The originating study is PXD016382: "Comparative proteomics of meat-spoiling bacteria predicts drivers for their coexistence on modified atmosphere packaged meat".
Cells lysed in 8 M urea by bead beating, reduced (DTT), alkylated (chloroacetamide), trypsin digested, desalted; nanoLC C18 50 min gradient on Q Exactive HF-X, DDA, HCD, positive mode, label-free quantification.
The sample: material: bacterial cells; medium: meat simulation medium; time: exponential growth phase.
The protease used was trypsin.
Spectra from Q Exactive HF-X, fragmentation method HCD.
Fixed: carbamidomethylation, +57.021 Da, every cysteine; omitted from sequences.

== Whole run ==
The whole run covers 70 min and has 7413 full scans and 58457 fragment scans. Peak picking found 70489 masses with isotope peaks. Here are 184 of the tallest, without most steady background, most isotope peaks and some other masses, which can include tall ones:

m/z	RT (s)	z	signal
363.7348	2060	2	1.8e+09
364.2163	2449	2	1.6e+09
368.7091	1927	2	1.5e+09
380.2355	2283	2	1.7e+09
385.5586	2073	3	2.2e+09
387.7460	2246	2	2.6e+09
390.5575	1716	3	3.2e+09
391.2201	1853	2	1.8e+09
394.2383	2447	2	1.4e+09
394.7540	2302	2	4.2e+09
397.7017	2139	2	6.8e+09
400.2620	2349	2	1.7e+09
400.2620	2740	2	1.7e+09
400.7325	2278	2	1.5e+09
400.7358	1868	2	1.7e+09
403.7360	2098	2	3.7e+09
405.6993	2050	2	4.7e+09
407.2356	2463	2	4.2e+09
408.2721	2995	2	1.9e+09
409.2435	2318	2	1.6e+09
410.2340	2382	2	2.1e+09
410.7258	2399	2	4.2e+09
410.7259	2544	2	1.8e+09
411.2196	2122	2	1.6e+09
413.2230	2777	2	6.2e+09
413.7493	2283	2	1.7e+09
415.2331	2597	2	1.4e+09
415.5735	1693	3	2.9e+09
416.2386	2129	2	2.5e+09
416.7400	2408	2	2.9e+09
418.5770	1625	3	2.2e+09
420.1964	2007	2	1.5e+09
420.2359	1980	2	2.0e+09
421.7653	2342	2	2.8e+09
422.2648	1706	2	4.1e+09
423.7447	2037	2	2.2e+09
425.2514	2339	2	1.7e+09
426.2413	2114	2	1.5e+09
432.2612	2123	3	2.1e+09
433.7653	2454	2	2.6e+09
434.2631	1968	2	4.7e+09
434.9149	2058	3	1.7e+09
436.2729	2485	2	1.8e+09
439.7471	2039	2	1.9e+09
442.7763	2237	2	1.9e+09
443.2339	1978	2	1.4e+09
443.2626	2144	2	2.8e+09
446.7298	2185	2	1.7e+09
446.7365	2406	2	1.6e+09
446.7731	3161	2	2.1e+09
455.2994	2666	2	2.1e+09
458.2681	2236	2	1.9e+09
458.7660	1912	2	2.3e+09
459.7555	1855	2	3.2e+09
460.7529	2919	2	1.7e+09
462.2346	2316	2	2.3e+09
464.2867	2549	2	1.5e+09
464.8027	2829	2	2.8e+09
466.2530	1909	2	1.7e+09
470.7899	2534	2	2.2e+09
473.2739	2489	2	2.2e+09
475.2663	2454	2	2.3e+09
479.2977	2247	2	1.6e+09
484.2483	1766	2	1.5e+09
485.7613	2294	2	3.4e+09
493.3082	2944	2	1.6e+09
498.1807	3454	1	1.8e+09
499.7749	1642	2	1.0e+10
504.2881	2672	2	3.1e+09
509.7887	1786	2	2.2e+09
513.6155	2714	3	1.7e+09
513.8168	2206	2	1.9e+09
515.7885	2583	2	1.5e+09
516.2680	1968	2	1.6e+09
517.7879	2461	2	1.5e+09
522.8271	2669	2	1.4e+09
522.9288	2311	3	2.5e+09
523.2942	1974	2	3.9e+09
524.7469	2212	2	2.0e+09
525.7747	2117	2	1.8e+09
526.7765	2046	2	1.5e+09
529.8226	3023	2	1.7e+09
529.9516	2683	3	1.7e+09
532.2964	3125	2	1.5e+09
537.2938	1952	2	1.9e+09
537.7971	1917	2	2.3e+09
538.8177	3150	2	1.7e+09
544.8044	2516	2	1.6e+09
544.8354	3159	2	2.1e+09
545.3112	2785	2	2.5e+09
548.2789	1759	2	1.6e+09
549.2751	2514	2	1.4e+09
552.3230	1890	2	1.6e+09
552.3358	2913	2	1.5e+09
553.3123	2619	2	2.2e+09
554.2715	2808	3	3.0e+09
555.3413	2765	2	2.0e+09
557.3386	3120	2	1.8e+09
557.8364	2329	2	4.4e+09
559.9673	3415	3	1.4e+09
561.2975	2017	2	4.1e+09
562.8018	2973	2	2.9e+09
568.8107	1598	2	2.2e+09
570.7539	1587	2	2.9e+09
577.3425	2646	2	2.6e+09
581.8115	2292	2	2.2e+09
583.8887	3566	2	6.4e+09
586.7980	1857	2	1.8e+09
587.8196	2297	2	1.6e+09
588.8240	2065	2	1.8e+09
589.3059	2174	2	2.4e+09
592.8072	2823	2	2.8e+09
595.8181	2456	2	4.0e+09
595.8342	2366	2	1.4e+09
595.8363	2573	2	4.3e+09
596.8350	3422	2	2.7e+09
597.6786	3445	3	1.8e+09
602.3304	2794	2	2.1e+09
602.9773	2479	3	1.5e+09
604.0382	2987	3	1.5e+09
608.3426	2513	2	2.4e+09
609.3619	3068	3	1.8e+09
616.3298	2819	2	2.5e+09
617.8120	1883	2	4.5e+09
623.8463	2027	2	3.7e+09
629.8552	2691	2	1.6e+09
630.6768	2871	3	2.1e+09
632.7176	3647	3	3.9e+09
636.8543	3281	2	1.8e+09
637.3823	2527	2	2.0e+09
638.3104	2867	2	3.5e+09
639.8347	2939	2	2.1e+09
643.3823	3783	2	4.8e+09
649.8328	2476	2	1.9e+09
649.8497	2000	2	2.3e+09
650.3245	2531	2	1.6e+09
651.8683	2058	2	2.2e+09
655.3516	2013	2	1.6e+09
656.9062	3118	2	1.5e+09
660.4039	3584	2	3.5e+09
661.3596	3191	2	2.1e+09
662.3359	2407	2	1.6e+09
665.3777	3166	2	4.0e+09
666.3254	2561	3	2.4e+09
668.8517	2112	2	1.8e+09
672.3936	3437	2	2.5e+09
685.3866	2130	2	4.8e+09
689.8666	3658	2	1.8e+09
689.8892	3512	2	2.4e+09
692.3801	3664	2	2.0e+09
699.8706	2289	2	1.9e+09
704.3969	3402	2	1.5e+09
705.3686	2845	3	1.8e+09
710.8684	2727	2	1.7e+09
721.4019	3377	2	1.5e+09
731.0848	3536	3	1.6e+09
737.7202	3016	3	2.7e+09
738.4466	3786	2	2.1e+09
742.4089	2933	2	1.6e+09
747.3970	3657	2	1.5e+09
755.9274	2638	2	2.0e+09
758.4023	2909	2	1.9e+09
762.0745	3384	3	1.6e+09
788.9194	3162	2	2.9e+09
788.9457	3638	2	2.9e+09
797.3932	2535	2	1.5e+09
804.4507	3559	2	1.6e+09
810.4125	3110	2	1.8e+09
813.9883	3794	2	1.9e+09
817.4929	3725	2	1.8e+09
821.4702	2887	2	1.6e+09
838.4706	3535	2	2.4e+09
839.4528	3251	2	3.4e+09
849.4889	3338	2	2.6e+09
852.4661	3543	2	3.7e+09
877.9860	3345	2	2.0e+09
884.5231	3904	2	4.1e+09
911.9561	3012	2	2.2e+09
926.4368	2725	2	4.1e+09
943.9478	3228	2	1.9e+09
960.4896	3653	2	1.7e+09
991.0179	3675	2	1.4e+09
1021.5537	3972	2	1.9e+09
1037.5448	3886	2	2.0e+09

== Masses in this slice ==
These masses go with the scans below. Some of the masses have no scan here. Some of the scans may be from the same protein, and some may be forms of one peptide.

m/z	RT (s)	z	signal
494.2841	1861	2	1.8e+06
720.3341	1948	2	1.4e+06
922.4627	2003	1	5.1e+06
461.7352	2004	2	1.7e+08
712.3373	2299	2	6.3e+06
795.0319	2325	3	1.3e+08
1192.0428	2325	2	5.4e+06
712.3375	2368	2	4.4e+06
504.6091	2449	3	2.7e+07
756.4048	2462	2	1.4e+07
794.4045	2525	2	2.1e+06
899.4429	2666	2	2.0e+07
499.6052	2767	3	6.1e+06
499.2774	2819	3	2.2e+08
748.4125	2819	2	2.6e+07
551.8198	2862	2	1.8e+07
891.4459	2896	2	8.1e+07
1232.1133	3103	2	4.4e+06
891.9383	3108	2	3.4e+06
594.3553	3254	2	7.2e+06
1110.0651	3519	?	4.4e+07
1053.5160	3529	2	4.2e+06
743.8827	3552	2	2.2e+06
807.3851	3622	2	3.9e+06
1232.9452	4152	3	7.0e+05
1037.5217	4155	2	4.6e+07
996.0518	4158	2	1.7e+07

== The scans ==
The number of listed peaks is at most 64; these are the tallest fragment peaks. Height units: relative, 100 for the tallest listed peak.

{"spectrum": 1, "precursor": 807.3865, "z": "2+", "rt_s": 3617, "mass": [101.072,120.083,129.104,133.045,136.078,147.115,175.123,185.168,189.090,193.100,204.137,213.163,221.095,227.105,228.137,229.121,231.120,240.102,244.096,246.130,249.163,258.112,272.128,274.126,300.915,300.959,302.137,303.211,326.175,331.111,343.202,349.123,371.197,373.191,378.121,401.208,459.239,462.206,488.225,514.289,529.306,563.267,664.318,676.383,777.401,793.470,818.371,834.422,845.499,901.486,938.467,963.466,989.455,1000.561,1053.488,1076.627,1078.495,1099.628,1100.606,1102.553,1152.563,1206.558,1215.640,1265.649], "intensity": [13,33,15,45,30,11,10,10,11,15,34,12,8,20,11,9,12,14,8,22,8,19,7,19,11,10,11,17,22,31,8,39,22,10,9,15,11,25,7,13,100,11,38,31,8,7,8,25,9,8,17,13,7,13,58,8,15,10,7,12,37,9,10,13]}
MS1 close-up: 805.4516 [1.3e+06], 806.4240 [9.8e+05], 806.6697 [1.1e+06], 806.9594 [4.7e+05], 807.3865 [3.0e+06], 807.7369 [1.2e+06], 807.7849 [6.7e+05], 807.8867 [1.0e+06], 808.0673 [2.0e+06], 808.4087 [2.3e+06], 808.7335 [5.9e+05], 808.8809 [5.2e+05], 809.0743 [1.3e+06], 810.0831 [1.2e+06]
Proposed peptide: STCLVDMMFPEVGK
Chance of being right: 99%
From: Iron-sulfur oxidase component (lutA, A0A1D2K8Z4)
Ions assigned: imm F = 120.083 | y1-H2O = 129.104 | imm C(cam) = 133.045 | y1 = 147.115 | b2 = 189.090 | y2 = 204.137 | int(PEV) = 326.175 | b3-H2O = 331.111 | b3 = 349.123 | int(DMM) = 378.121 | b4 = 462.206 | int(CLVD) = 488.225 | y5 = 529.306 | y6 = 676.383 | y8 = 938.467 | y9 = 1053.488 | y10 = 1152.563 | y11 = 1265.649

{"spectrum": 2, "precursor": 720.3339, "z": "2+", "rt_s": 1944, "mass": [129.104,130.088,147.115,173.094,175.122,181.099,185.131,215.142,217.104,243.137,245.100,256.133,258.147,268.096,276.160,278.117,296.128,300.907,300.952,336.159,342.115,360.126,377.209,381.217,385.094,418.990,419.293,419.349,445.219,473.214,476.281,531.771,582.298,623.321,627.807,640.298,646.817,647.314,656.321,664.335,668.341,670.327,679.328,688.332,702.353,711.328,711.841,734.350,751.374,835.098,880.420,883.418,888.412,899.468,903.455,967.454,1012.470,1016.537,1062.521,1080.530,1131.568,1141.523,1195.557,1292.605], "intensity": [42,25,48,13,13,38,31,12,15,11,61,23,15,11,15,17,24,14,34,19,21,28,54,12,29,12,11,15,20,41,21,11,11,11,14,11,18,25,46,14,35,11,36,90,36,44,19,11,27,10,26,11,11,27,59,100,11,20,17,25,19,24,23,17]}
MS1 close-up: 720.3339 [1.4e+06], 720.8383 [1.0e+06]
Proposed peptide: M[Oxidation]PDISEQM[Oxidation]VTEK
Chance of being right: 99%
From: Iron-sulfur oxidase component (lutA, A0A1D2K8Z4)
Ions assigned: y1-H2O = 129.104 | y1-NH3 = 130.088 | y1 = 147.115 | b2-CH4SO = 181.099 | a2 = 217.104 | b2 = 245.100 | y2-H2O = 258.147 | y2 = 276.160 | b3-CH4SO = 296.128 | b3-H2O = 342.115 | b3 = 360.126 | y3 = 377.209 | a4 = 445.219 | b4 = 473.214 | y4 = 476.281 | y9-H2O++ = 531.771 | y5 = 623.321 | y11++ = 646.817 | y11++ 13C = 647.314 | p-CH4SO++ = 688.332 | p-H2O++ = 711.328 | y6-NH3 = 734.350 | y6 = 751.374 | y7 = 880.420 | y8-CH4SO = 903.455 | y8 = 967.454 | y9-CH4SO = 1016.537 | y9-H2O = 1062.521 | y9 = 1080.530 | y10-CH4SO = 1131.568 | y10 = 1195.557 | y11 = 1292.605

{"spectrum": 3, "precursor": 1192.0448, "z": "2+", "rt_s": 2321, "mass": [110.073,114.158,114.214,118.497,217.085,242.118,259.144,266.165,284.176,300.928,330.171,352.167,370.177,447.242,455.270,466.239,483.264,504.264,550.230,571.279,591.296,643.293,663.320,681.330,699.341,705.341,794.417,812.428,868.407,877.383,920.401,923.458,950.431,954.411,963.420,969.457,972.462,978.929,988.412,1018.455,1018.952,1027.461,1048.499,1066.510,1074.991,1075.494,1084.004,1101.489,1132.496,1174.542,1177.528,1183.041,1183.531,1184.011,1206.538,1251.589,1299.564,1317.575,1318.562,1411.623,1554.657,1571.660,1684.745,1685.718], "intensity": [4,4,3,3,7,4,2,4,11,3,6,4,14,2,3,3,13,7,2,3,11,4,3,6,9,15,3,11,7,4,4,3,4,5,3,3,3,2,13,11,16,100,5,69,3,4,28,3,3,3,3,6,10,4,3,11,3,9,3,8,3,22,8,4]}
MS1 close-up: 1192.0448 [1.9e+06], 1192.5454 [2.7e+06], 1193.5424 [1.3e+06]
Proposed peptide: TDLPGSQICCGQPTYNSGYHK
Chance of being right: 99%
From: Iron-sulfur oxidase component (lutA, A0A1D2K8Z4)
Ions assigned: imm H = 110.073 | b2 = 217.085 | int(PGS) = 242.118 | y2-H2O = 266.165 | y2 = 284.176 | b3 = 330.171 | int(PGSQ) = 370.177 | y3 = 447.242 | b5-H2O = 466.239 | int(PGSQI) = 483.264 | y4 = 504.264 | b6 = 571.279 | y5 = 591.296 | int(PGSQIC) = 643.293 | b7-H2O = 681.330 | b7 = 699.341 | y6 = 705.341 | b8-H2O = 794.417 | b8 = 812.428 | y7 = 868.407 | y16++ = 950.431 | y8 = 969.457 | b9 = 972.462 | y17++ = 978.929 | y18-H2O++ = 1018.455 | y18-NH3++ = 1018.952 | y18++ = 1027.461 | y9-H2O = 1048.499 | y9 = 1066.510 | y19-H2O++ = 1074.991 | y19-NH3++ = 1075.494 | y19++ = 1084.004 | b10 = 1132.496 | p-H2O++ = 1183.041 | p-NH3++ = 1183.531 | y11 = 1251.589 | b12-H2O = 1299.564 | b12 = 1317.575 | y12 = 1411.623 | y13 = 1571.660 | y14 = 1684.745

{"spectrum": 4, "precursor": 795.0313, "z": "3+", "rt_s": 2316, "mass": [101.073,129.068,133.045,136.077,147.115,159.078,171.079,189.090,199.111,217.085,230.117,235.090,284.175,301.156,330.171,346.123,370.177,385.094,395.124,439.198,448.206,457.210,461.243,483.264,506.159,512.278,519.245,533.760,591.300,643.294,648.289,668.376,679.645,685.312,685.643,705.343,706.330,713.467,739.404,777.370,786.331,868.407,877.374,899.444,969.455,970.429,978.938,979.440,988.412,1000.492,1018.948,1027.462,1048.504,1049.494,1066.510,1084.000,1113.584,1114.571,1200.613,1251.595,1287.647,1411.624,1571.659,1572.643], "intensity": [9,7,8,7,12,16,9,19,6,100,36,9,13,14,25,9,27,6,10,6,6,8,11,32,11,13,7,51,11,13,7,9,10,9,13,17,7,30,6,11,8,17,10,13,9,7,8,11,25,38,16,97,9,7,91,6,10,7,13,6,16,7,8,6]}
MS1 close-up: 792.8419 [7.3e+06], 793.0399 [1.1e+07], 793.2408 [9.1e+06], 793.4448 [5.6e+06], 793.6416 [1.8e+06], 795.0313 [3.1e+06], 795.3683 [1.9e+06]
Same neutral mass as scan 3, in a different charge state and at about the same time. Shared peaks include that scan's y8, y9, y11, y12, y13, y17++, y18++ and y19++.
Proposed peptide: TDLPGSQICCGQPTYNSGYHK
Chance of being right: 99%
From: Iron-sulfur oxidase component (lutA, A0A1D2K8Z4)
Ions assigned: imm Q = 101.073 | imm C(cam) = 133.045 | imm Y = 136.077 | y1 = 147.115 | a2 = 189.090 | int(PT) = 199.111 | b2 = 217.085 | y2 = 284.175 | b3 = 330.171 | int(CGQ) = 346.123 | int(PGSQ) = 370.177 | int(PGSQI) = 483.264 | int(CCGQ) = 506.159 | y9++ = 533.760 | y5 = 591.300 | int(PGSQIC) = 643.294 | y18+++ = 685.312 | y18+++ 13C = 685.643 | y6 = 705.343 | y13++ = 786.331 | y7 = 868.407 | y8 = 969.455 | y17-NH3++ = 970.429 | y17++ = 978.938 | y17++ 13C = 979.440 | y18-NH3++ = 1018.948 | y18++ = 1027.462 | y9-H2O = 1048.504 | y9-NH3 = 1049.494 | y9 = 1066.510 | y19++ = 1084.000 | y11 = 1251.595 | y12 = 1411.624 | y13 = 1571.659

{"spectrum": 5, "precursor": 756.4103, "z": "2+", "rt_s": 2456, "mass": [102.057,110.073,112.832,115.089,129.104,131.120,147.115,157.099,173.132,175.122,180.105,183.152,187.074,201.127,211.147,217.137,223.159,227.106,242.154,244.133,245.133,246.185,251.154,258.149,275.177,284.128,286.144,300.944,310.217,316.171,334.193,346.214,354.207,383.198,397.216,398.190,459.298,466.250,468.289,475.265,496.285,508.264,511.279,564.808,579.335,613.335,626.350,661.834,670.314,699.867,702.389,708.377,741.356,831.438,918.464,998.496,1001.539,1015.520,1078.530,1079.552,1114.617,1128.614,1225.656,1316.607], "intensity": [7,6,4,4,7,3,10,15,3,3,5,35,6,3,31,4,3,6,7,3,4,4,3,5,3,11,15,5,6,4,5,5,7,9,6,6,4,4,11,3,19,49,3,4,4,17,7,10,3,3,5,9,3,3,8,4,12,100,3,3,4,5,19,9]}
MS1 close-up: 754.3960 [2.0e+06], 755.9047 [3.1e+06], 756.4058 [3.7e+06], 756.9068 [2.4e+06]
Proposed peptide: IM[Oxidation]HIAEVLNNDVK
Chance of being right: 90%
From: Iron-sulfur oxidase component (lutA, A0A1D2K8Z4)
Ions assigned: imm E = 102.057 | imm H = 110.073 | y1-H2O = 129.104 | y1 = 147.115 | y2 = 246.185 | b3-CH4SO = 334.193 | b3 = 398.190 | y4 = 475.265 | b4 = 511.279 | y11++ = 626.350 | y12++ = 699.867 | y6 = 702.389 | y9 = 1001.539 | y10 = 1114.617
Likely interfering peptide: VGEPLPSENELAQK (2+, m/z 755.89): b2 = 157.099 | y2 = 275.177 | b3 = 286.144 | y3 = 346.214 | b4 = 383.198 | y4 = 459.298 | b5 = 496.285 | y7 = 831.438 | y8 = 918.464 | y9 = 1015.520 | y10 = 1128.614 | y11 = 1225.656

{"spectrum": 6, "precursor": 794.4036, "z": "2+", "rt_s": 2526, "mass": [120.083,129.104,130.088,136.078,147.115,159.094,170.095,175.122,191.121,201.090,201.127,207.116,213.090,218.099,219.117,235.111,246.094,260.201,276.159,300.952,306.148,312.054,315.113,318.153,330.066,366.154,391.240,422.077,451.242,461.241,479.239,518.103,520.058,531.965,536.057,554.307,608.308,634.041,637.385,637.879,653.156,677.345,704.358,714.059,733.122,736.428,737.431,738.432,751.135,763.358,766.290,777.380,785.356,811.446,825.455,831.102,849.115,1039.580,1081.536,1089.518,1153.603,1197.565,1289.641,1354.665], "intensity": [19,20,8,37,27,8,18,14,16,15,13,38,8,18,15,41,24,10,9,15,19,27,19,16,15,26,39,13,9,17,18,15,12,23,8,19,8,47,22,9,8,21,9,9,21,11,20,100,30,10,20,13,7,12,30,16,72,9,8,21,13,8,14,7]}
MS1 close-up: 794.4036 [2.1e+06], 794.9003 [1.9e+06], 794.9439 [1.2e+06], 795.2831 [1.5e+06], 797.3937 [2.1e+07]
Proposed peptide: AYAENDIEKYPFK
Chance of being right: 99%
From: Adenine DNA glycosylase (mutY, A0A2X0S7G7)
Ions assigned: imm F = 120.083 | y1-H2O = 129.104 | y1-NH3 = 130.088 | imm Y = 136.078 | y1 = 147.115 | a2 = 207.116 | b2 = 235.111 | b3 = 306.148 | y3 = 391.240 | y4 = 554.307 | y11++ = 677.345 | y6 = 811.446 | y9 = 1153.603 | b10 = 1197.565

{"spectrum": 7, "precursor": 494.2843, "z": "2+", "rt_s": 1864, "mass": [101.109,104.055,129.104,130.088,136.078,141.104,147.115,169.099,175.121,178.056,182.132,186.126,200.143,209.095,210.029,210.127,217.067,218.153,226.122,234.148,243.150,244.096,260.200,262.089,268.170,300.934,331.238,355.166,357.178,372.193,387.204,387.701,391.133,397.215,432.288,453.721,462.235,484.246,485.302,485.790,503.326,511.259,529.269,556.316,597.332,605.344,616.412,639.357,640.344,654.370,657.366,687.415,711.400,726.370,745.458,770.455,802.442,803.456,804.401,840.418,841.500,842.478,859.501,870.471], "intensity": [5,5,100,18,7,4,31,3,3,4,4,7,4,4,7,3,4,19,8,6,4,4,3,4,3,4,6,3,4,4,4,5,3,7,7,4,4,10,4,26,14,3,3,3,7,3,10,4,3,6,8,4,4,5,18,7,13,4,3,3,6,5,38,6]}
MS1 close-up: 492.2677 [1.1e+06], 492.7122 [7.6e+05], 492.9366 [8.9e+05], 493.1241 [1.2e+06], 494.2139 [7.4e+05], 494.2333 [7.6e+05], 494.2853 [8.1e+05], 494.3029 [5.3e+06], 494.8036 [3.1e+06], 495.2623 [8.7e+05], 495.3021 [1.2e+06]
Proposed peptide: GKN[Deamidated]GLAGEIK
Chance of being right: 65%
Close rivals: none of these (35%)
From: Putative transcriptional regulator/sugar kinase, ROK familly (BTBSAS_50114, A0A1D2LPF9), if the peptide is right
Ions assigned: imm K = 101.109 | y1-H2O = 129.104 | y1-NH3 = 130.088 | y1 = 147.115 | b2-NH3 = 169.099 | b2 = 186.126 | y2 = 260.200 | y7 = 687.415 | y8 = 802.442

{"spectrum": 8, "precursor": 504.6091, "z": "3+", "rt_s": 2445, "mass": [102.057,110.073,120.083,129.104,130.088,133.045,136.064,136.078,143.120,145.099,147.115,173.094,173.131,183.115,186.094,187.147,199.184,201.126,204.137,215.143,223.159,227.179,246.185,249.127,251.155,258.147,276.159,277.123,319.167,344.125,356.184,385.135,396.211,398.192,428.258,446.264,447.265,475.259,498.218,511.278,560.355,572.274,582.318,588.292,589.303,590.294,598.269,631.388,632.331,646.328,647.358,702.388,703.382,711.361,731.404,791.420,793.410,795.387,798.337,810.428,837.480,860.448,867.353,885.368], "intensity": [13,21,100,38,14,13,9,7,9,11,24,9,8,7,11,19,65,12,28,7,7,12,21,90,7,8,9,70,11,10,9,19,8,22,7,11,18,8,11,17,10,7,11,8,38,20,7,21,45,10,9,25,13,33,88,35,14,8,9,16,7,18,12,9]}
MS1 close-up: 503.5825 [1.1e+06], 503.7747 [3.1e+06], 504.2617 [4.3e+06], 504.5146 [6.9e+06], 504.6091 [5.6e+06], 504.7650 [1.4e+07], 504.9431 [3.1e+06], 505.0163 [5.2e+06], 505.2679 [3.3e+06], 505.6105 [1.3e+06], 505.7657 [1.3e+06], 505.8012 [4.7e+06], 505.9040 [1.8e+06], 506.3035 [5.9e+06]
Same neutral mass as scan 5, at another charge and at about the same time. Shared peaks include that scan's b3, b4, y1, y2, y4 and y6.
Proposed peptide: IM[Oxidation]HIAEVLNNDVK
Chance of being right: 99%
From: Iron-sulfur oxidase component (lutA, A0A1D2K8Z4)
Ions assigned: imm E = 102.057 | imm H = 110.073 | y1-H2O = 129.104 | y1-NH3 = 130.088 | y1 = 147.115 | y2 = 246.185 | b6++ = 356.184 | b3 = 398.192 | y4 = 475.259 | b4 = 511.278 | y5-NH3 = 572.274 | b5 = 582.318 | y5 = 589.303 | b6-CH4SO = 647.358 | y6 = 702.388 | b6 = 711.361 | b7 = 810.428

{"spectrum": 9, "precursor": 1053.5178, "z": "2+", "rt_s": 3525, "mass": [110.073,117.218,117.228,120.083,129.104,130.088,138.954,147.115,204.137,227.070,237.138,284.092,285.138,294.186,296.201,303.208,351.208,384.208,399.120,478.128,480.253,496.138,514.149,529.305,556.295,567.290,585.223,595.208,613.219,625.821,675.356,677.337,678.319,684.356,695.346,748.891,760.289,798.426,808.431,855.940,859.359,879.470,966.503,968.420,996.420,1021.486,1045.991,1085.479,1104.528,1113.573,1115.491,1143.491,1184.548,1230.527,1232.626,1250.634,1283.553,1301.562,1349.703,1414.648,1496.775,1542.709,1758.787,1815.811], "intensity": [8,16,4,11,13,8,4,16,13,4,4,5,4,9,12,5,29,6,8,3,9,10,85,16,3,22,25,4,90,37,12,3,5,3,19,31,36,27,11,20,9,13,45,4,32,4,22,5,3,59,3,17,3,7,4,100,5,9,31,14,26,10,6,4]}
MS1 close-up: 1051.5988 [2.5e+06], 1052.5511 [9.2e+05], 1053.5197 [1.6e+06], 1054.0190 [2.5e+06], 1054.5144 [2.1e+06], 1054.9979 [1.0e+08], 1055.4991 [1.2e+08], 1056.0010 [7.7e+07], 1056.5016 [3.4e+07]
Compared with scan 1, this peptide measures about 492.26 Da heavier. The peaks in common include that scan's y1, y2 and y5.
Proposed peptide: VTIFSTCLVDM[Oxidation]M[Oxidation]FPEVGK
Chance of being right: 90%
From: Iron-sulfur oxidase component (lutA, A0A1D2K8Z4)
Ions assigned: imm F = 120.083 | y1-H2O = 129.104 | y1-NH3 = 130.088 | y1 = 147.115 | y2 = 204.137 | b3-H2O = 296.201 | y3 = 303.208 | y5 = 529.305 | y9-CH4SO = 1021.486 | y9 = 1085.479 | y10 = 1184.548

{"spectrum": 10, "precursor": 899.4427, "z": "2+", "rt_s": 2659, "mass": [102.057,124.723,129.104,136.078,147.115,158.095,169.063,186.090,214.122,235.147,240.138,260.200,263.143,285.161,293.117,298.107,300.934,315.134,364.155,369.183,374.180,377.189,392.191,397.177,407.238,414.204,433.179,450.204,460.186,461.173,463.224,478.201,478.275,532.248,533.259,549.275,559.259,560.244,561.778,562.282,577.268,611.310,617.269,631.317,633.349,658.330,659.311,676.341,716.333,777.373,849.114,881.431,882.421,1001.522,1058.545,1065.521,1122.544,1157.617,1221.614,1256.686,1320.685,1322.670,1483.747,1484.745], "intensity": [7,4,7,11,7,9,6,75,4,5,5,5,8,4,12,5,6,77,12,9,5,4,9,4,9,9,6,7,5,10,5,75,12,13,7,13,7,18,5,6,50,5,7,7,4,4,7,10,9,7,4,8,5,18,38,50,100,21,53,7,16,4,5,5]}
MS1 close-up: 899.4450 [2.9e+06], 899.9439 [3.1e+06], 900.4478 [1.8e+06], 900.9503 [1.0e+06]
Proposed peptide: NAEYVVGPSGSCVAM[Oxidation]LK
Chance of being right: 99%
From: Iron-sulfur oxidase component (lutA, A0A1D2K8Z4)
Ions assigned: imm E = 102.057 | y1-H2O = 129.104 | imm Y = 136.078 | y1 = 147.115 | a2 = 158.095 | b2-NH3 = 169.063 | b2 = 186.090 | int(YV-CO) = 235.147 | y2 = 260.200 | int(YV) = 263.143 | int(EY) = 293.117 | b3-NH3 = 298.107 | b3 = 315.134 | int(AEY) = 364.155 | y3 = 407.238 | a4 = 450.204 | b4-H2O = 460.186 | b4-NH3 = 461.173 | int(AEYV) = 463.224 | b4 = 478.201 | y4 = 478.275 | y10++ = 533.259 | a5 = 549.275 | b5-H2O = 559.259 | b5-NH3 = 560.244 | y11++ = 561.778 | y11++ 13C = 562.282 | b5 = 577.268 | y12++ = 611.310 | b6-H2O = 658.330 | b6-NH3 = 659.311 | b6 = 676.341 | b7-NH3 = 716.333 | y8 = 881.431 | y10-CH4SO = 1001.522 | y11-CH4SO = 1058.545 | y10 = 1065.521 | y11 = 1122.544 | y12-CH4SO = 1157.617 | y12 = 1221.614 | y13-CH4SO = 1256.686 | y13 = 1320.685 | y14 = 1483.747 | y14 13C = 1484.745

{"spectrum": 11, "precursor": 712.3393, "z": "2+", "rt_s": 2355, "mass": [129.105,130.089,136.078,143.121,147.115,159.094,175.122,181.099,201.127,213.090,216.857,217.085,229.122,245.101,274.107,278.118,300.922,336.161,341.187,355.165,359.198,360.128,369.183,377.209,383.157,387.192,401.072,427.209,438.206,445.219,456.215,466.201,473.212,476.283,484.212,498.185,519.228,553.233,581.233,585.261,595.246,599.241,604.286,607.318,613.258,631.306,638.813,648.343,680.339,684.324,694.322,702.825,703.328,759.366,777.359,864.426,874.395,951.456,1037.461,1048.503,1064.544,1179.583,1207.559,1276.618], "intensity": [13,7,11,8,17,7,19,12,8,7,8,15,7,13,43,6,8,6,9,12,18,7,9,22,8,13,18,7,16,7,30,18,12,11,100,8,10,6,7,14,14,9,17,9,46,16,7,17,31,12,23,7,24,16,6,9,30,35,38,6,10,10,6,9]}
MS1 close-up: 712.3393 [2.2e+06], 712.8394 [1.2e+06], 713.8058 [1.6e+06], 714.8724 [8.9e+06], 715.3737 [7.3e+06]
Compared with scan 2, this peptide measures about 15.99 Da lighter. Shared peaks include that scan's b2, b3, b4, y1, y3 and y4. Moved by the same mass: scan 2's y5 to 607.318, y7 to 864.426, y8 to 951.456, y9 to 1064.544, y10 to 1179.583.
Proposed peptide: M[Oxidation]PDISEQMVTEK
Chance of being right: 99%
From: Iron-sulfur oxidase component (lutA, A0A1D2K8Z4)
Ions assigned: y1-H2O = 129.105 | y1-NH3 = 130.089 | y1 = 147.115 | b2-CH4SO = 181.099 | b2 = 245.101 | y3-H2O = 359.198 | b3 = 360.128 | y3 = 377.209 | a4 = 445.219 | b4 = 473.212 | y4 = 476.283 | y5 = 607.318 | y11++ = 638.813 | p-CH4SO++ = 680.339 | p-H2O++ = 703.328 | y7 = 864.426 | y8 = 951.456 | y9 = 1064.544 | y10 = 1179.583 | y11 = 1276.618

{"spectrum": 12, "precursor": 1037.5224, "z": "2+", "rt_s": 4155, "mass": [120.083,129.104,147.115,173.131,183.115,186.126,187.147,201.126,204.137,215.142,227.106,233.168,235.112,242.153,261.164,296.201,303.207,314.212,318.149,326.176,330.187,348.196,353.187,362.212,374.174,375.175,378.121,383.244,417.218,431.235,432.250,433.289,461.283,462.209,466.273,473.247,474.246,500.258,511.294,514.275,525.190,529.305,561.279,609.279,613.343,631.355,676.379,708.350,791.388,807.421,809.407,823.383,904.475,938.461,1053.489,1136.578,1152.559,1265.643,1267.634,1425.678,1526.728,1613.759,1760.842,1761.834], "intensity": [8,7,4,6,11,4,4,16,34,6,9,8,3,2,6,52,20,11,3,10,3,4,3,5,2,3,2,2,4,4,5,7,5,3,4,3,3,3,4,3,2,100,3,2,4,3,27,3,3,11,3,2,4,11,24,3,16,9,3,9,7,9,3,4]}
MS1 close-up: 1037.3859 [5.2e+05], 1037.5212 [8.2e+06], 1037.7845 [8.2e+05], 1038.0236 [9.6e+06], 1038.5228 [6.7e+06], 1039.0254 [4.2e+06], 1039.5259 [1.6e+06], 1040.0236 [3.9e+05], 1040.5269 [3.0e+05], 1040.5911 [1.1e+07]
Relative to scan 9, the neutral mass is about 31.99 Da lighter. The peaks in common include that scan's y1, y2, y3 and y5. Shifted by that mass: scan 9's y9 to 1053.489, y10 to 1152.559.
Proposed peptide: VTIFSTCLVDMMFPEVGK
Chance of being right: 99%
From: Iron-sulfur oxidase component (lutA, A0A1D2K8Z4)
Ions assigned: imm F = 120.083 | y1-H2O = 129.104 | y1 = 147.115 | a2 = 173.131 | b2-H2O = 183.115 | y2-H2O = 186.126 | int(TI-CO) = 187.147 | b2 = 201.126 | y2 = 204.137 | int(TI) = 215.142 | int(PE) = 227.106 | int(IF-CO) = 233.168 | int(FS) = 235.112 | int(IF) = 261.164 | b3-H2O = 296.201 | y3 = 303.207 | b3 = 314.212 | int(PEV) = 326.176 | int(IFS-H2O) = 330.187 | int(IFS) = 348.196 | int(TIF) = 362.212 | int(FPE) = 374.174 | int(TCL) = 375.175 | int(DMM) = 378.121 | y4 = 432.250 | a4 = 433.289 | b4 = 461.283 | int(STCL) = 462.209 | int(FPEV) = 473.247 | int(TCLV) = 474.246 | y5-H2O = 511.294 | int(DMMF) = 525.190 | y5 = 529.305 | b6-H2O = 631.355 | y6 = 676.379 | b7-H2O = 791.388 | y7 = 807.421 | b8-H2O = 904.475 | y8 = 938.461 | y9 = 1053.489 | b10 = 1136.578 | y10 = 1152.559 | y11 = 1265.643 | b11 = 1267.634 | y12 = 1425.678 | y13 = 1526.728 | y14 = 1613.759 | y15 = 1760.842 | y15 13C = 1761.834

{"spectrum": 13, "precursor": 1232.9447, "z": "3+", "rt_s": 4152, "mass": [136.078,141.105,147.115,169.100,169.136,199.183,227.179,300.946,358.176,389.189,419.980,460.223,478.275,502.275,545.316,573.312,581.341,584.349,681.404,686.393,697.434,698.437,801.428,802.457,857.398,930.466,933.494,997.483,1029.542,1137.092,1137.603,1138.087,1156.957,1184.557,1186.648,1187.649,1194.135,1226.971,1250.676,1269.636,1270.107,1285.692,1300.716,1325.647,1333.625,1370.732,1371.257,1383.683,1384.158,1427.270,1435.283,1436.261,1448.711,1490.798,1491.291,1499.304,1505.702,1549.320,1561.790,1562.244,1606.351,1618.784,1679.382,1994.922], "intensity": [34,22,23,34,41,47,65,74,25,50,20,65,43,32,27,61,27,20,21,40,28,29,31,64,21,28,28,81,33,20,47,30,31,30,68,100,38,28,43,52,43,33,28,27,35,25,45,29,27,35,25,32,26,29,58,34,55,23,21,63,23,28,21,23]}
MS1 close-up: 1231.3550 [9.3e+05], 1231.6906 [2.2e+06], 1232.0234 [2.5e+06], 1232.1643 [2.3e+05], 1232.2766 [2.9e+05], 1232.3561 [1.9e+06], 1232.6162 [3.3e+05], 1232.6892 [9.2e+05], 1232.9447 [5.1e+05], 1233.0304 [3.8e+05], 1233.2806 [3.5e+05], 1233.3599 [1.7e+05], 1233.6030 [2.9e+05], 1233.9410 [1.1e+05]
Proposed peptide: APYQLLDEVEGLEMIPLAHIEN[Deamidated]CCGFGGTFSVK as its M+1 isotope
Chance of being right: 90%
From: Iron-sulfur oxidase component (lutA, A0A1D2K8Z4)
Ions assigned: imm Y = 136.078 | a2 = 141.105 | y1 = 147.115 | b2 = 169.100 | int(PYQ) = 389.189 | b4 = 460.223 | int(PYQL) = 502.275 | a5 = 545.316 | b5 = 573.312 | y5 = 581.341 | b6 = 686.393 | b7 = 801.428 | b8 = 930.466 | b9 = 1029.542 | y21++ = 1184.557 | y25++ = 1383.683 | y27++ = 1505.702 | y28++ = 1562.244 | y29++ = 1618.784 | y18 = 1994.922

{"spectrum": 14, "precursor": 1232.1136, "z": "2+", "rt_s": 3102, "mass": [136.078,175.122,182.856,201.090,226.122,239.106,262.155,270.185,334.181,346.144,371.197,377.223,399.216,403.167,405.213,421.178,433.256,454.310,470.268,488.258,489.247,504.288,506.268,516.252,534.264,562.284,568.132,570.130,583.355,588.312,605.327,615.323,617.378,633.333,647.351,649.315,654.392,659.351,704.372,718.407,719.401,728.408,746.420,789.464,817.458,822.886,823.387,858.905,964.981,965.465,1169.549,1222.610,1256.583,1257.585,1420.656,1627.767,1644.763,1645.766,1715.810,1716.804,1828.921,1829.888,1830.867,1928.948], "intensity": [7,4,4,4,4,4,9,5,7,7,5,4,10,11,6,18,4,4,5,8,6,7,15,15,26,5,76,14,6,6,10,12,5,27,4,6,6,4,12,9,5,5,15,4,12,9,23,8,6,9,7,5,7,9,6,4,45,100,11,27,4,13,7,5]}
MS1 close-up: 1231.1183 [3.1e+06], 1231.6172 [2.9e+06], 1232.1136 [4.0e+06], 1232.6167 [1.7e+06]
Proposed peptide: not identified

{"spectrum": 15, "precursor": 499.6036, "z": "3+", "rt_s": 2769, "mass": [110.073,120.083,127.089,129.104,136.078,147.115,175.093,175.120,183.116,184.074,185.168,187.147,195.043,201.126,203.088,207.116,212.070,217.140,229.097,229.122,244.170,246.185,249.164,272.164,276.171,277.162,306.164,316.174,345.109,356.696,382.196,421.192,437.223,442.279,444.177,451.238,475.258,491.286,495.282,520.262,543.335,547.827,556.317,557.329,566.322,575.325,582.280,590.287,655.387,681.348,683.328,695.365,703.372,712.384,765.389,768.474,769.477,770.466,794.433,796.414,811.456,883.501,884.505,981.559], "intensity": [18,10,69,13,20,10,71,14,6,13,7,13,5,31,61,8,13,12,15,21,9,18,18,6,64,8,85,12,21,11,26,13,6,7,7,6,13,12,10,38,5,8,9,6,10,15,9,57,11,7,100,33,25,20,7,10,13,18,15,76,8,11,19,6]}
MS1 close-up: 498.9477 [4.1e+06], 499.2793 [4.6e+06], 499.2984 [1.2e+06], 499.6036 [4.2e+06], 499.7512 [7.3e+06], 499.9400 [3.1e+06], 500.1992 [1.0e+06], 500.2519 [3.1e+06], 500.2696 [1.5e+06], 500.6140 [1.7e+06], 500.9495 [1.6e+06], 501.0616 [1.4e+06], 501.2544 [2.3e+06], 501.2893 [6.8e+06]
Relative to scan 8, the neutral mass is about 15.02 Da lighter. Shared peaks include scan 8's y1, y2 and y4.
Proposed peptide: IMHIAEVLN[Deamidated]NDVK
Chance of being right: 95%
From: Iron-sulfur oxidase component (lutA, A0A1D2K8Z4)
Ions assigned: imm H = 110.073 | y1-H2O = 129.104 | y1 = 147.115 | a2 = 217.140 | y2 = 246.185 | int(N[Deamidated]ND) = 345.109 | b3 = 382.196 | int(N[Deamidated]NDV) = 444.177 | int(HIAE) = 451.238 | y4 = 475.258 | b4 = 495.282 | b5 = 566.322 | y5 = 590.287 | b6 = 695.365 | y6 = 703.372 | b7 = 794.433

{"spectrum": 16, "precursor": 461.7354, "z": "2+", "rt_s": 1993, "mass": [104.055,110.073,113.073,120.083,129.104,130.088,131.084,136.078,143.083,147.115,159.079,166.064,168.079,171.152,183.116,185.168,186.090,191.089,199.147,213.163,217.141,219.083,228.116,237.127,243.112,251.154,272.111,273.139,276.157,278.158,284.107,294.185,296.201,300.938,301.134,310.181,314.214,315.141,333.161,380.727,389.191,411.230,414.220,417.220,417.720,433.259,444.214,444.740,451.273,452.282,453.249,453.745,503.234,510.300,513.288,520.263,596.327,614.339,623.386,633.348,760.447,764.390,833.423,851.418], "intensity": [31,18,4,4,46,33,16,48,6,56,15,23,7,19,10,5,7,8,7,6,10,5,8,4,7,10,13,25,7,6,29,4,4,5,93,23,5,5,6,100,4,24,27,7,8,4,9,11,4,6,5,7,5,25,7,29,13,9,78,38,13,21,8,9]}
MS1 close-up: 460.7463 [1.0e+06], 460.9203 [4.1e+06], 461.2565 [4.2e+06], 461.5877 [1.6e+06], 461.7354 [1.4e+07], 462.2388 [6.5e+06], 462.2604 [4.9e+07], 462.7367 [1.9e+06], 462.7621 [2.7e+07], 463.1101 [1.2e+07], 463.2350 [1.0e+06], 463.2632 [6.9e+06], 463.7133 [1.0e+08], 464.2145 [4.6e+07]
Proposed peptide: ASMINQMK
Chance of being right: 99%
From: Iron-sulfur oxidase component (lutA, A0A1D2K8Z4)
Ions assigned: imm M = 104.055 | y1-H2O = 129.104 | y1-NH3 = 130.088 | a2 = 131.084 | y1 = 147.115 | b2 = 159.079 | b3-H2O = 272.111 | y2 = 278.158 | y3-NH3 = 389.191 | y4-NH3 = 503.234 | y4 = 520.263 | y5 = 633.348 | y6 = 764.390 | y7 = 851.418
Likely interfering peptide: YHLVTYK (2+, m/z 462.26): b2 = 301.134 | y2 = 310.181 | y3 = 411.230 | b3 = 414.220 | y4 = 510.300 | b4 = 513.288 | b5 = 614.339 | y5 = 623.386 | y6 = 760.447

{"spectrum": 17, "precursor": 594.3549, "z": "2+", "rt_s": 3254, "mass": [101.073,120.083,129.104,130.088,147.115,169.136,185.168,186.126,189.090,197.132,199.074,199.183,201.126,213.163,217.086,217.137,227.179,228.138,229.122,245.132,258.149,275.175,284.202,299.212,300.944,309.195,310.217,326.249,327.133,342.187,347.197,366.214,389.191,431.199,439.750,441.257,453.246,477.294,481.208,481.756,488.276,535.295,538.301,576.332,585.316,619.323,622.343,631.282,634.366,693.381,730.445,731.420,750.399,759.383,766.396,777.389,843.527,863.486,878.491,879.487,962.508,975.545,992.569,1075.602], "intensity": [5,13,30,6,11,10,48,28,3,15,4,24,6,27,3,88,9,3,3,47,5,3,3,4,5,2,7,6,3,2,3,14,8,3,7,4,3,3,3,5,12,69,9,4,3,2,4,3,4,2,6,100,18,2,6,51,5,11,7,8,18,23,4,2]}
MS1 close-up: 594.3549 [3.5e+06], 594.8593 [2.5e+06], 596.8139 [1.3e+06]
Proposed peptide: VLPFPVPYQK
Chance of being right: 99%
From: Adenine DNA glycosylase (mutY, A0A2X0S7G7)
Ions assigned: imm Q = 101.073 | imm F = 120.083 | y1-H2O = 129.104 | y1-NH3 = 130.088 | y1 = 147.115 | int(PV-CO) = 169.136 | a2 = 185.168 | int(PV) = 197.132 | b2 = 213.163 | int(PF-CO) = 217.137 | int(PF) = 245.132 | y2-NH3 = 258.149 | y2 = 275.175 | b3 = 310.217 | int(PFP) = 342.187 | y6++ = 366.214 | int(PYQ) = 389.191 | y7++ = 439.750 | int(PFPV) = 441.257 | y8++ = 488.276 | y4 = 535.295 | int(PVPYQ) = 585.316 | y5 = 634.366 | y6 = 731.420 | y7 = 878.491 | y7 13C = 879.487 | y8 = 975.545

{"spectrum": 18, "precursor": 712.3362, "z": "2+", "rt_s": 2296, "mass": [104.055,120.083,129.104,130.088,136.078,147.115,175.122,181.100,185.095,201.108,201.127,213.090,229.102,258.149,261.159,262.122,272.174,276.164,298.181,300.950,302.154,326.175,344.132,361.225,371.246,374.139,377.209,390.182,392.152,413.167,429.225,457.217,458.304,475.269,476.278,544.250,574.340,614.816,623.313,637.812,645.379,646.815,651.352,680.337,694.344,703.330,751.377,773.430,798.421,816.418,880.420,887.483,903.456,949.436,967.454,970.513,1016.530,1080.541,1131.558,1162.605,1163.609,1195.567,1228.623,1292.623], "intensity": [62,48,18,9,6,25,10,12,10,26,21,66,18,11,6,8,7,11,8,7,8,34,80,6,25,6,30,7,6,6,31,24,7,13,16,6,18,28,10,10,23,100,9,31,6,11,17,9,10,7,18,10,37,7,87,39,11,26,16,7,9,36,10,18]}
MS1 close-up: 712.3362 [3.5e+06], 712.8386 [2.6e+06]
Same precursor as scan 11. A modification may sit on another residue here, which would move the fragments between the two sites. Recurring here: scan 11's y1, y3 and y4.
Proposed peptide: MPDISEQM[Oxidation]VTEK
Chance of being right: 99%
From: Iron-sulfur oxidase component (lutA, A0A1D2K8Z4)
Ions assigned: imm M = 104.055 | y1-H2O = 129.104 | y1-NH3 = 130.088 | y1 = 147.115 | int(PD-CO) = 185.095 | a2 = 201.108 | int(IS) = 201.127 | int(PD) = 213.090 | b2 = 229.102 | y2-H2O = 258.149 | int(PDI) = 326.175 | b3 = 344.132 | y3 = 377.209 | a4 = 429.225 | b4 = 457.217 | y4 = 476.278 | b5 = 544.250 | y11-CH4SO++ = 614.816 | y5 = 623.313 | y11-H2O++ = 637.812 | y11++ = 646.815 | p-CH4SO++ = 680.337 | p-H2O++ = 703.330 | y6 = 751.377 | y7-CH4SO = 816.418 | y7 = 880.420 | y8-CH4SO = 903.456 | y8-H2O = 949.436 | y8 = 967.454 | y9 = 1080.541 | y10 = 1195.567 | y11-CH4SO = 1228.623 | y11 = 1292.623

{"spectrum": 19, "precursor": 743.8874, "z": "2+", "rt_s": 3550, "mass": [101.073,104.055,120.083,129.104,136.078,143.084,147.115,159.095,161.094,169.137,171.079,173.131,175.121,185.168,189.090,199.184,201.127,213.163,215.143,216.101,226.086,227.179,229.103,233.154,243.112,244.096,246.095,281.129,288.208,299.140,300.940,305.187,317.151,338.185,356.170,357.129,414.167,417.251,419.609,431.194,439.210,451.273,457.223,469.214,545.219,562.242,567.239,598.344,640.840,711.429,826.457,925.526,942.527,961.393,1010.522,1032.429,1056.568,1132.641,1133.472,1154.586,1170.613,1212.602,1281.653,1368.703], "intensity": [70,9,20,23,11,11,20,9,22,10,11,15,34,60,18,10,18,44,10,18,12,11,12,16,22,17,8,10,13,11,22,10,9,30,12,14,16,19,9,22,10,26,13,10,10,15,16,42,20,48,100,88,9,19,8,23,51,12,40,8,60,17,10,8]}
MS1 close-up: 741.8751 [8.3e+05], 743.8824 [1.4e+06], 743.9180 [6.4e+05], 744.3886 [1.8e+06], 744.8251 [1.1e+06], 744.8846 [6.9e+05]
Proposed peptide: TSQNMVDLFLYR
Chance of being right: 90%
From: Helicase Helix-turn-helix domain-containing protein (BTBSAS_110093, A0A1D2LDV8)
Ions assigned: imm Q = 101.073 | imm M = 104.055 | imm F = 120.083 | imm Y = 136.078 | a2 = 161.094 | b2-H2O = 171.079 | y1 = 175.121 | b2 = 189.090 | int(SQ) = 216.101 | int(QN) = 243.112 | int(NM) = 246.095 | b3-H2O = 299.140 | b3 = 317.151 | y2 = 338.185 | b4-NH3 = 414.167 | b4 = 431.194 | y3 = 451.273 | b5 = 562.242 | y4 = 598.344 | y10-H2O++ = 640.840 | y5 = 711.429 | y6 = 826.457 | y7 = 925.526 | y8 = 1056.568 | y9 = 1170.613 | y10-NH3 = 1281.653

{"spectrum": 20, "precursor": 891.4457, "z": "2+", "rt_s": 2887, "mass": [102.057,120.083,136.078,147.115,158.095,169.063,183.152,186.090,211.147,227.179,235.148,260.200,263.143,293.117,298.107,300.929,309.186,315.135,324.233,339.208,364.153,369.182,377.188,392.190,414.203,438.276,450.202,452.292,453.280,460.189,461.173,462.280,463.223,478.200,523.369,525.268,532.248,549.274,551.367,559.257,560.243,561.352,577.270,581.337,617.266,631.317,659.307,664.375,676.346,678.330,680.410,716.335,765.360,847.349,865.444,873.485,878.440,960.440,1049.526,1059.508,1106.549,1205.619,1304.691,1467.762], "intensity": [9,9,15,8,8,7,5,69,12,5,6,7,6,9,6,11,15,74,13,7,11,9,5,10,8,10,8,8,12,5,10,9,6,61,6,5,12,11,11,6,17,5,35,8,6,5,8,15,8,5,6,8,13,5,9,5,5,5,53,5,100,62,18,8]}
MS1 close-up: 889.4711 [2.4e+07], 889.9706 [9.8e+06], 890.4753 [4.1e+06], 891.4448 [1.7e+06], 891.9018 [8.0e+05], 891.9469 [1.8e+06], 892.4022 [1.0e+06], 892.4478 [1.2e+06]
Relative to scan 10, this peptide measures about 15.99 Da lighter. Recurring here: that scan's b2, b3, b4, b5, b6, y1 and y2. Moved by the same mass, divided by the ion's charge: scan 10's y4 to 462.280, y8 to 865.444, y10 to 1049.526, y10++ to 525.268, y11 to 1106.549.
Proposed peptide: NAEYVVGPSGSCVAMLK
Chance of being right: 99%
From: Iron-sulfur oxidase component (lutA, A0A1D2K8Z4)
Ions assigned: imm E = 102.057 | imm Y = 136.078 | y1 = 147.115 | a2 = 158.095 | b2-NH3 = 169.063 | b2 = 186.090 | int(YV-CO) = 235.148 | y2 = 260.200 | int(YV) = 263.143 | int(EY) = 293.117 | b3-NH3 = 298.107 | b3 = 315.135 | int(AEY) = 364.153 | int(EYV) = 392.190 | a4 = 450.202 | b4-H2O = 460.189 | b4-NH3 = 461.173 | y4 = 462.280 | int(AEYV) = 463.223 | b4 = 478.200 | y10++ = 525.268 | a5 = 549.274 | b5-H2O = 559.257 | b5-NH3 = 560.243 | y5 = 561.352 | b5 = 577.270 | b6-NH3 = 659.307 | b6 = 676.346 | b7-NH3 = 716.335 | y8 = 865.444 | y10 = 1049.526 | y11 = 1106.549 | y12 = 1205.619 | y13 = 1304.691 | y14 = 1467.762

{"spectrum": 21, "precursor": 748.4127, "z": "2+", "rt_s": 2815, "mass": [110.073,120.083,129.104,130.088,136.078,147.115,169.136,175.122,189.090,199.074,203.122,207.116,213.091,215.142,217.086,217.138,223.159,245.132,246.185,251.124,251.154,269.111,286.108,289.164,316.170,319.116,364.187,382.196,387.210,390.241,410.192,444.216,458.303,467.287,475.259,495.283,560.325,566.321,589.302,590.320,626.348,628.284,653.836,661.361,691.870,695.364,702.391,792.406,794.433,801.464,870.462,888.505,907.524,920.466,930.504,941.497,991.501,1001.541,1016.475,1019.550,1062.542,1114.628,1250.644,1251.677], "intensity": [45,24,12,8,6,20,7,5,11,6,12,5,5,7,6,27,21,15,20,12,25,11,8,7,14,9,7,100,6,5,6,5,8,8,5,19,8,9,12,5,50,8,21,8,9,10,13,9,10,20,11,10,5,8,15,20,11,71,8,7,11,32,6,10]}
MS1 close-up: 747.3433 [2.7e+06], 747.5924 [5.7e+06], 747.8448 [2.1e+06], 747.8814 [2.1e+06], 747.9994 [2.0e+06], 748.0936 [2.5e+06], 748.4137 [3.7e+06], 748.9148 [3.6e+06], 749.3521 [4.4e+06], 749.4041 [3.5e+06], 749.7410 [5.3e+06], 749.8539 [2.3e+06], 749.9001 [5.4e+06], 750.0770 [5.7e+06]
Compared with scan 15, this peptide measures about 0.98 Da lighter. The peaks in common include scan 15's b3, b4, b5, b6, b7, y1, y2 and y4. Shifted by that mass: scan 15's y5 to 589.302, y6 to 702.391.
Proposed peptide: IMHIAEVLNNDVK
Chance of being right: 99%
From: Iron-sulfur oxidase component (lutA, A0A1D2K8Z4)
Ions assigned: imm H = 110.073 | y1-H2O = 129.104 | y1-NH3 = 130.088 | y1 = 147.115 | a2 = 217.138 | int(HI-CO) = 223.159 | b2 = 245.132 | y2 = 246.185 | int(HI) = 251.154 | int(MH) = 269.111 | b3-H2O = 364.187 | b3 = 382.196 | a4 = 467.287 | y4 = 475.259 | b4 = 495.283 | b5 = 566.321 | y5 = 589.302 | y11++ = 626.348 | y12++ = 691.870 | b6 = 695.364 | y6 = 702.391 | b7 = 794.433 | y7 = 801.464 | b8 = 907.524 | y8 = 930.504 | y9 = 1001.541 | y10 = 1114.628 | b11 = 1250.644 | y11 = 1251.677

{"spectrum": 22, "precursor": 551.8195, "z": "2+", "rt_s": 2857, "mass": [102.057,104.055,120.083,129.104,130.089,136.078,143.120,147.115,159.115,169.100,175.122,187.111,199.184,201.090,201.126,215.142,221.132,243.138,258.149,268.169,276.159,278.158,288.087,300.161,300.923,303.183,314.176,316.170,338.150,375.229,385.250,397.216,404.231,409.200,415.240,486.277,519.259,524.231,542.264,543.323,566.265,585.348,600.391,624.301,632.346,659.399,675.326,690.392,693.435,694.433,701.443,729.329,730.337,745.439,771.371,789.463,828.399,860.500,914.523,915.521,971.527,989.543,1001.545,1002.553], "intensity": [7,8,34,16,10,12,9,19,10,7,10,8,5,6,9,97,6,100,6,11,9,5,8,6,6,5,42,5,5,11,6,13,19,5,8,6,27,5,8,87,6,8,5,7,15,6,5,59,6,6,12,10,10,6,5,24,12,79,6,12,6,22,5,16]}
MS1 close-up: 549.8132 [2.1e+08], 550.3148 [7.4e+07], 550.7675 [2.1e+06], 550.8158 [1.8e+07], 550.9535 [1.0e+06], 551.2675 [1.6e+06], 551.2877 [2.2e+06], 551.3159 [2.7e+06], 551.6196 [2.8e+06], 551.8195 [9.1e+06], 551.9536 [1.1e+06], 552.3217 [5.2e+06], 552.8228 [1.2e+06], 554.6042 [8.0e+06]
Proposed peptide: IEAVFPAVEK
Chance of being right: 99%
From: Putative transcriptional regulator/sugar kinase, ROK familly (BTBSAS_50114, A0A1D2LPF9)
Ions assigned: imm E = 102.057 | imm F = 120.083 | y1-H2O = 129.104 | y1-NH3 = 130.089 | y1 = 147.115 | int(PA) = 169.100 | int(EA) = 201.090 | a2 = 215.142 | b2 = 243.138 | y2-H2O = 258.149 | int(PAV) = 268.169 | y2 = 276.159 | int(EAV) = 300.161 | b3 = 314.176 | int(FPA) = 316.170 | y3 = 375.229 | int(PAVE) = 397.216 | int(AVFP) = 415.240 | y5 = 543.323 | y6 = 690.392 | y7 = 789.463 | y8 = 860.500 | y9-H2O = 971.527 | y9 = 989.543

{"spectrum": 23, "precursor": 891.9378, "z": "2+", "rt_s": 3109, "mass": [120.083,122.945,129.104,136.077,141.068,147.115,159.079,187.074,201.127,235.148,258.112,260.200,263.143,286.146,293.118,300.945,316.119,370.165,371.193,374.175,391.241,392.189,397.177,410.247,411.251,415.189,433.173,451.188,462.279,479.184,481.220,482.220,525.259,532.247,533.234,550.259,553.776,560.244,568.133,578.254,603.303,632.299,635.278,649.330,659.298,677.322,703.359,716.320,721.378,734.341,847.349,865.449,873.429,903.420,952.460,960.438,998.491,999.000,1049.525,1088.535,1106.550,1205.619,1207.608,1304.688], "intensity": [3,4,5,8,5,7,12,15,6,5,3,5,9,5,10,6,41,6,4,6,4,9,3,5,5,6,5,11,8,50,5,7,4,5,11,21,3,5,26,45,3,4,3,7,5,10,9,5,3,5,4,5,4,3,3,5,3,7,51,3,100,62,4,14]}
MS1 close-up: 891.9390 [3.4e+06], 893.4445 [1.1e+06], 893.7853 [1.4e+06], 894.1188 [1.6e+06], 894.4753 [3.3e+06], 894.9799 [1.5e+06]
Compared with scan 20, this peptide measures about 0.98 Da heavier. Recurring here: that scan's y2, y4, y8, y10, y10++, y11, y12 and y13. Moved by the same mass: that scan's b2 to 187.074, b3 to 316.119, b4 to 479.184, b5 to 578.254, b6 to 677.322.
Proposed peptide: N[Deamidated]AEYVVGPSGSCVAMLK
Chance of being right: 99%
From: Iron-sulfur oxidase component (lutA, A0A1D2K8Z4)
Ions assigned: y1-H2O = 129.104 | imm Y = 136.077 | y1 = 147.115 | a2 = 159.079 | b2 = 187.074 | int(YV-CO) = 235.148 | y2 = 260.200 | int(YV) = 263.143 | int(EY) = 293.118 | b3 = 316.119 | int(EYV-H2O) = 374.175 | y3 = 391.241 | int(EYV) = 392.189 | a4 = 451.188 | y4 = 462.279 | b4 = 479.184 | y10++ = 525.259 | a5 = 550.259 | y11++ = 553.776 | b5-H2O = 560.244 | b5 = 578.254 | y12++ = 603.303 | a6 = 649.330 | b6 = 677.322 | b7-H2O = 716.320 | y6 = 721.378 | b7 = 734.341 | y8 = 865.449 | y9 = 952.460 | y10 = 1049.525 | y11-H2O = 1088.535 | y11 = 1106.550 | y12 = 1205.619 | y13 = 1304.688

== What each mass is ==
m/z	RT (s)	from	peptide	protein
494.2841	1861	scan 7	GKN[Deamidated]GLAGEIK (uncertain)	Putative transcriptional regulator/sugar kinase, ROK familly (A0A1D2LPF9), if the peptide is right
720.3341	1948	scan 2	M[Oxidation]PDISEQM[Oxidation]VTEK	lutA
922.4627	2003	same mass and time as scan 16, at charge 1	ASMINQMK	lutA
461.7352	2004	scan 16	ASMINQMK	lutA
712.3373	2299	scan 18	MPDISEQM[Oxidation]VTEK	lutA
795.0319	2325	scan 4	TDLPGSQICCGQPTYNSGYHK	lutA
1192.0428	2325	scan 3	TDLPGSQICCGQPTYNSGYHK	lutA
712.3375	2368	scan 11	M[Oxidation]PDISEQMVTEK	lutA
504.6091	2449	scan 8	IM[Oxidation]HIAEVLNNDVK	lutA
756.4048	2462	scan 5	IM[Oxidation]HIAEVLNNDVK	lutA
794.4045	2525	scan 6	AYAENDIEKYPFK	mutY
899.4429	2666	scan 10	NAEYVVGPSGSCVAM[Oxidation]LK	lutA
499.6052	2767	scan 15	IMHIAEVLN[Deamidated]NDVK	lutA
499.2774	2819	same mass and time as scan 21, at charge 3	IMHIAEVLNNDVK	lutA
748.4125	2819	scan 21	IMHIAEVLNNDVK	lutA
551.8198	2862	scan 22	IEAVFPAVEK	Putative transcriptional regulator/sugar kinase, ROK familly (A0A1D2LPF9)
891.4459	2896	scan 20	NAEYVVGPSGSCVAMLK	lutA
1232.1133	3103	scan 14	no label	-
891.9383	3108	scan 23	N[Deamidated]AEYVVGPSGSCVAMLK	lutA
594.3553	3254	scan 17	VLPFPVPYQK	mutY
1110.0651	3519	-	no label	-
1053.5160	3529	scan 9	VTIFSTCLVDM[Oxidation]M[Oxidation]FPEVGK	lutA
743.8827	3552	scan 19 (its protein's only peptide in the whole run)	TSQNMVDLFLYR	Helicase Helix-turn-helix domain-containing protein (A0A1D2LDV8) (rests on one peptide)
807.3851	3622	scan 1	STCLVDMMFPEVGK	lutA
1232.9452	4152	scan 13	APYQLLDEVEGLEMIPLAHIEN[Deamidated]CCGFGGTFSVK as its M+1 isotope	lutA
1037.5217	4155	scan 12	VTIFSTCLVDMMFPEVGK	lutA
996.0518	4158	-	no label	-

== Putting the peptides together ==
- Scans 1, 2, 3, 4, 5, 8, 9, 10, 11, 12, 13, 15, 16, 18, 20, 21 and 23: 8 peptides of Iron-sulfur oxidase component (lutA, A0A1D2K8Z4). These scans cover residues 3-20, 33-53, 57-64, 68-84, 148-192 and 228-240 of its 243 residues.
- Scans 6 and 17: 2 peptides of Adenine DNA glycosylase (mutY, A0A2X0S7G7). These scans cover residues 216-228 and 339-348 of its 360 residues.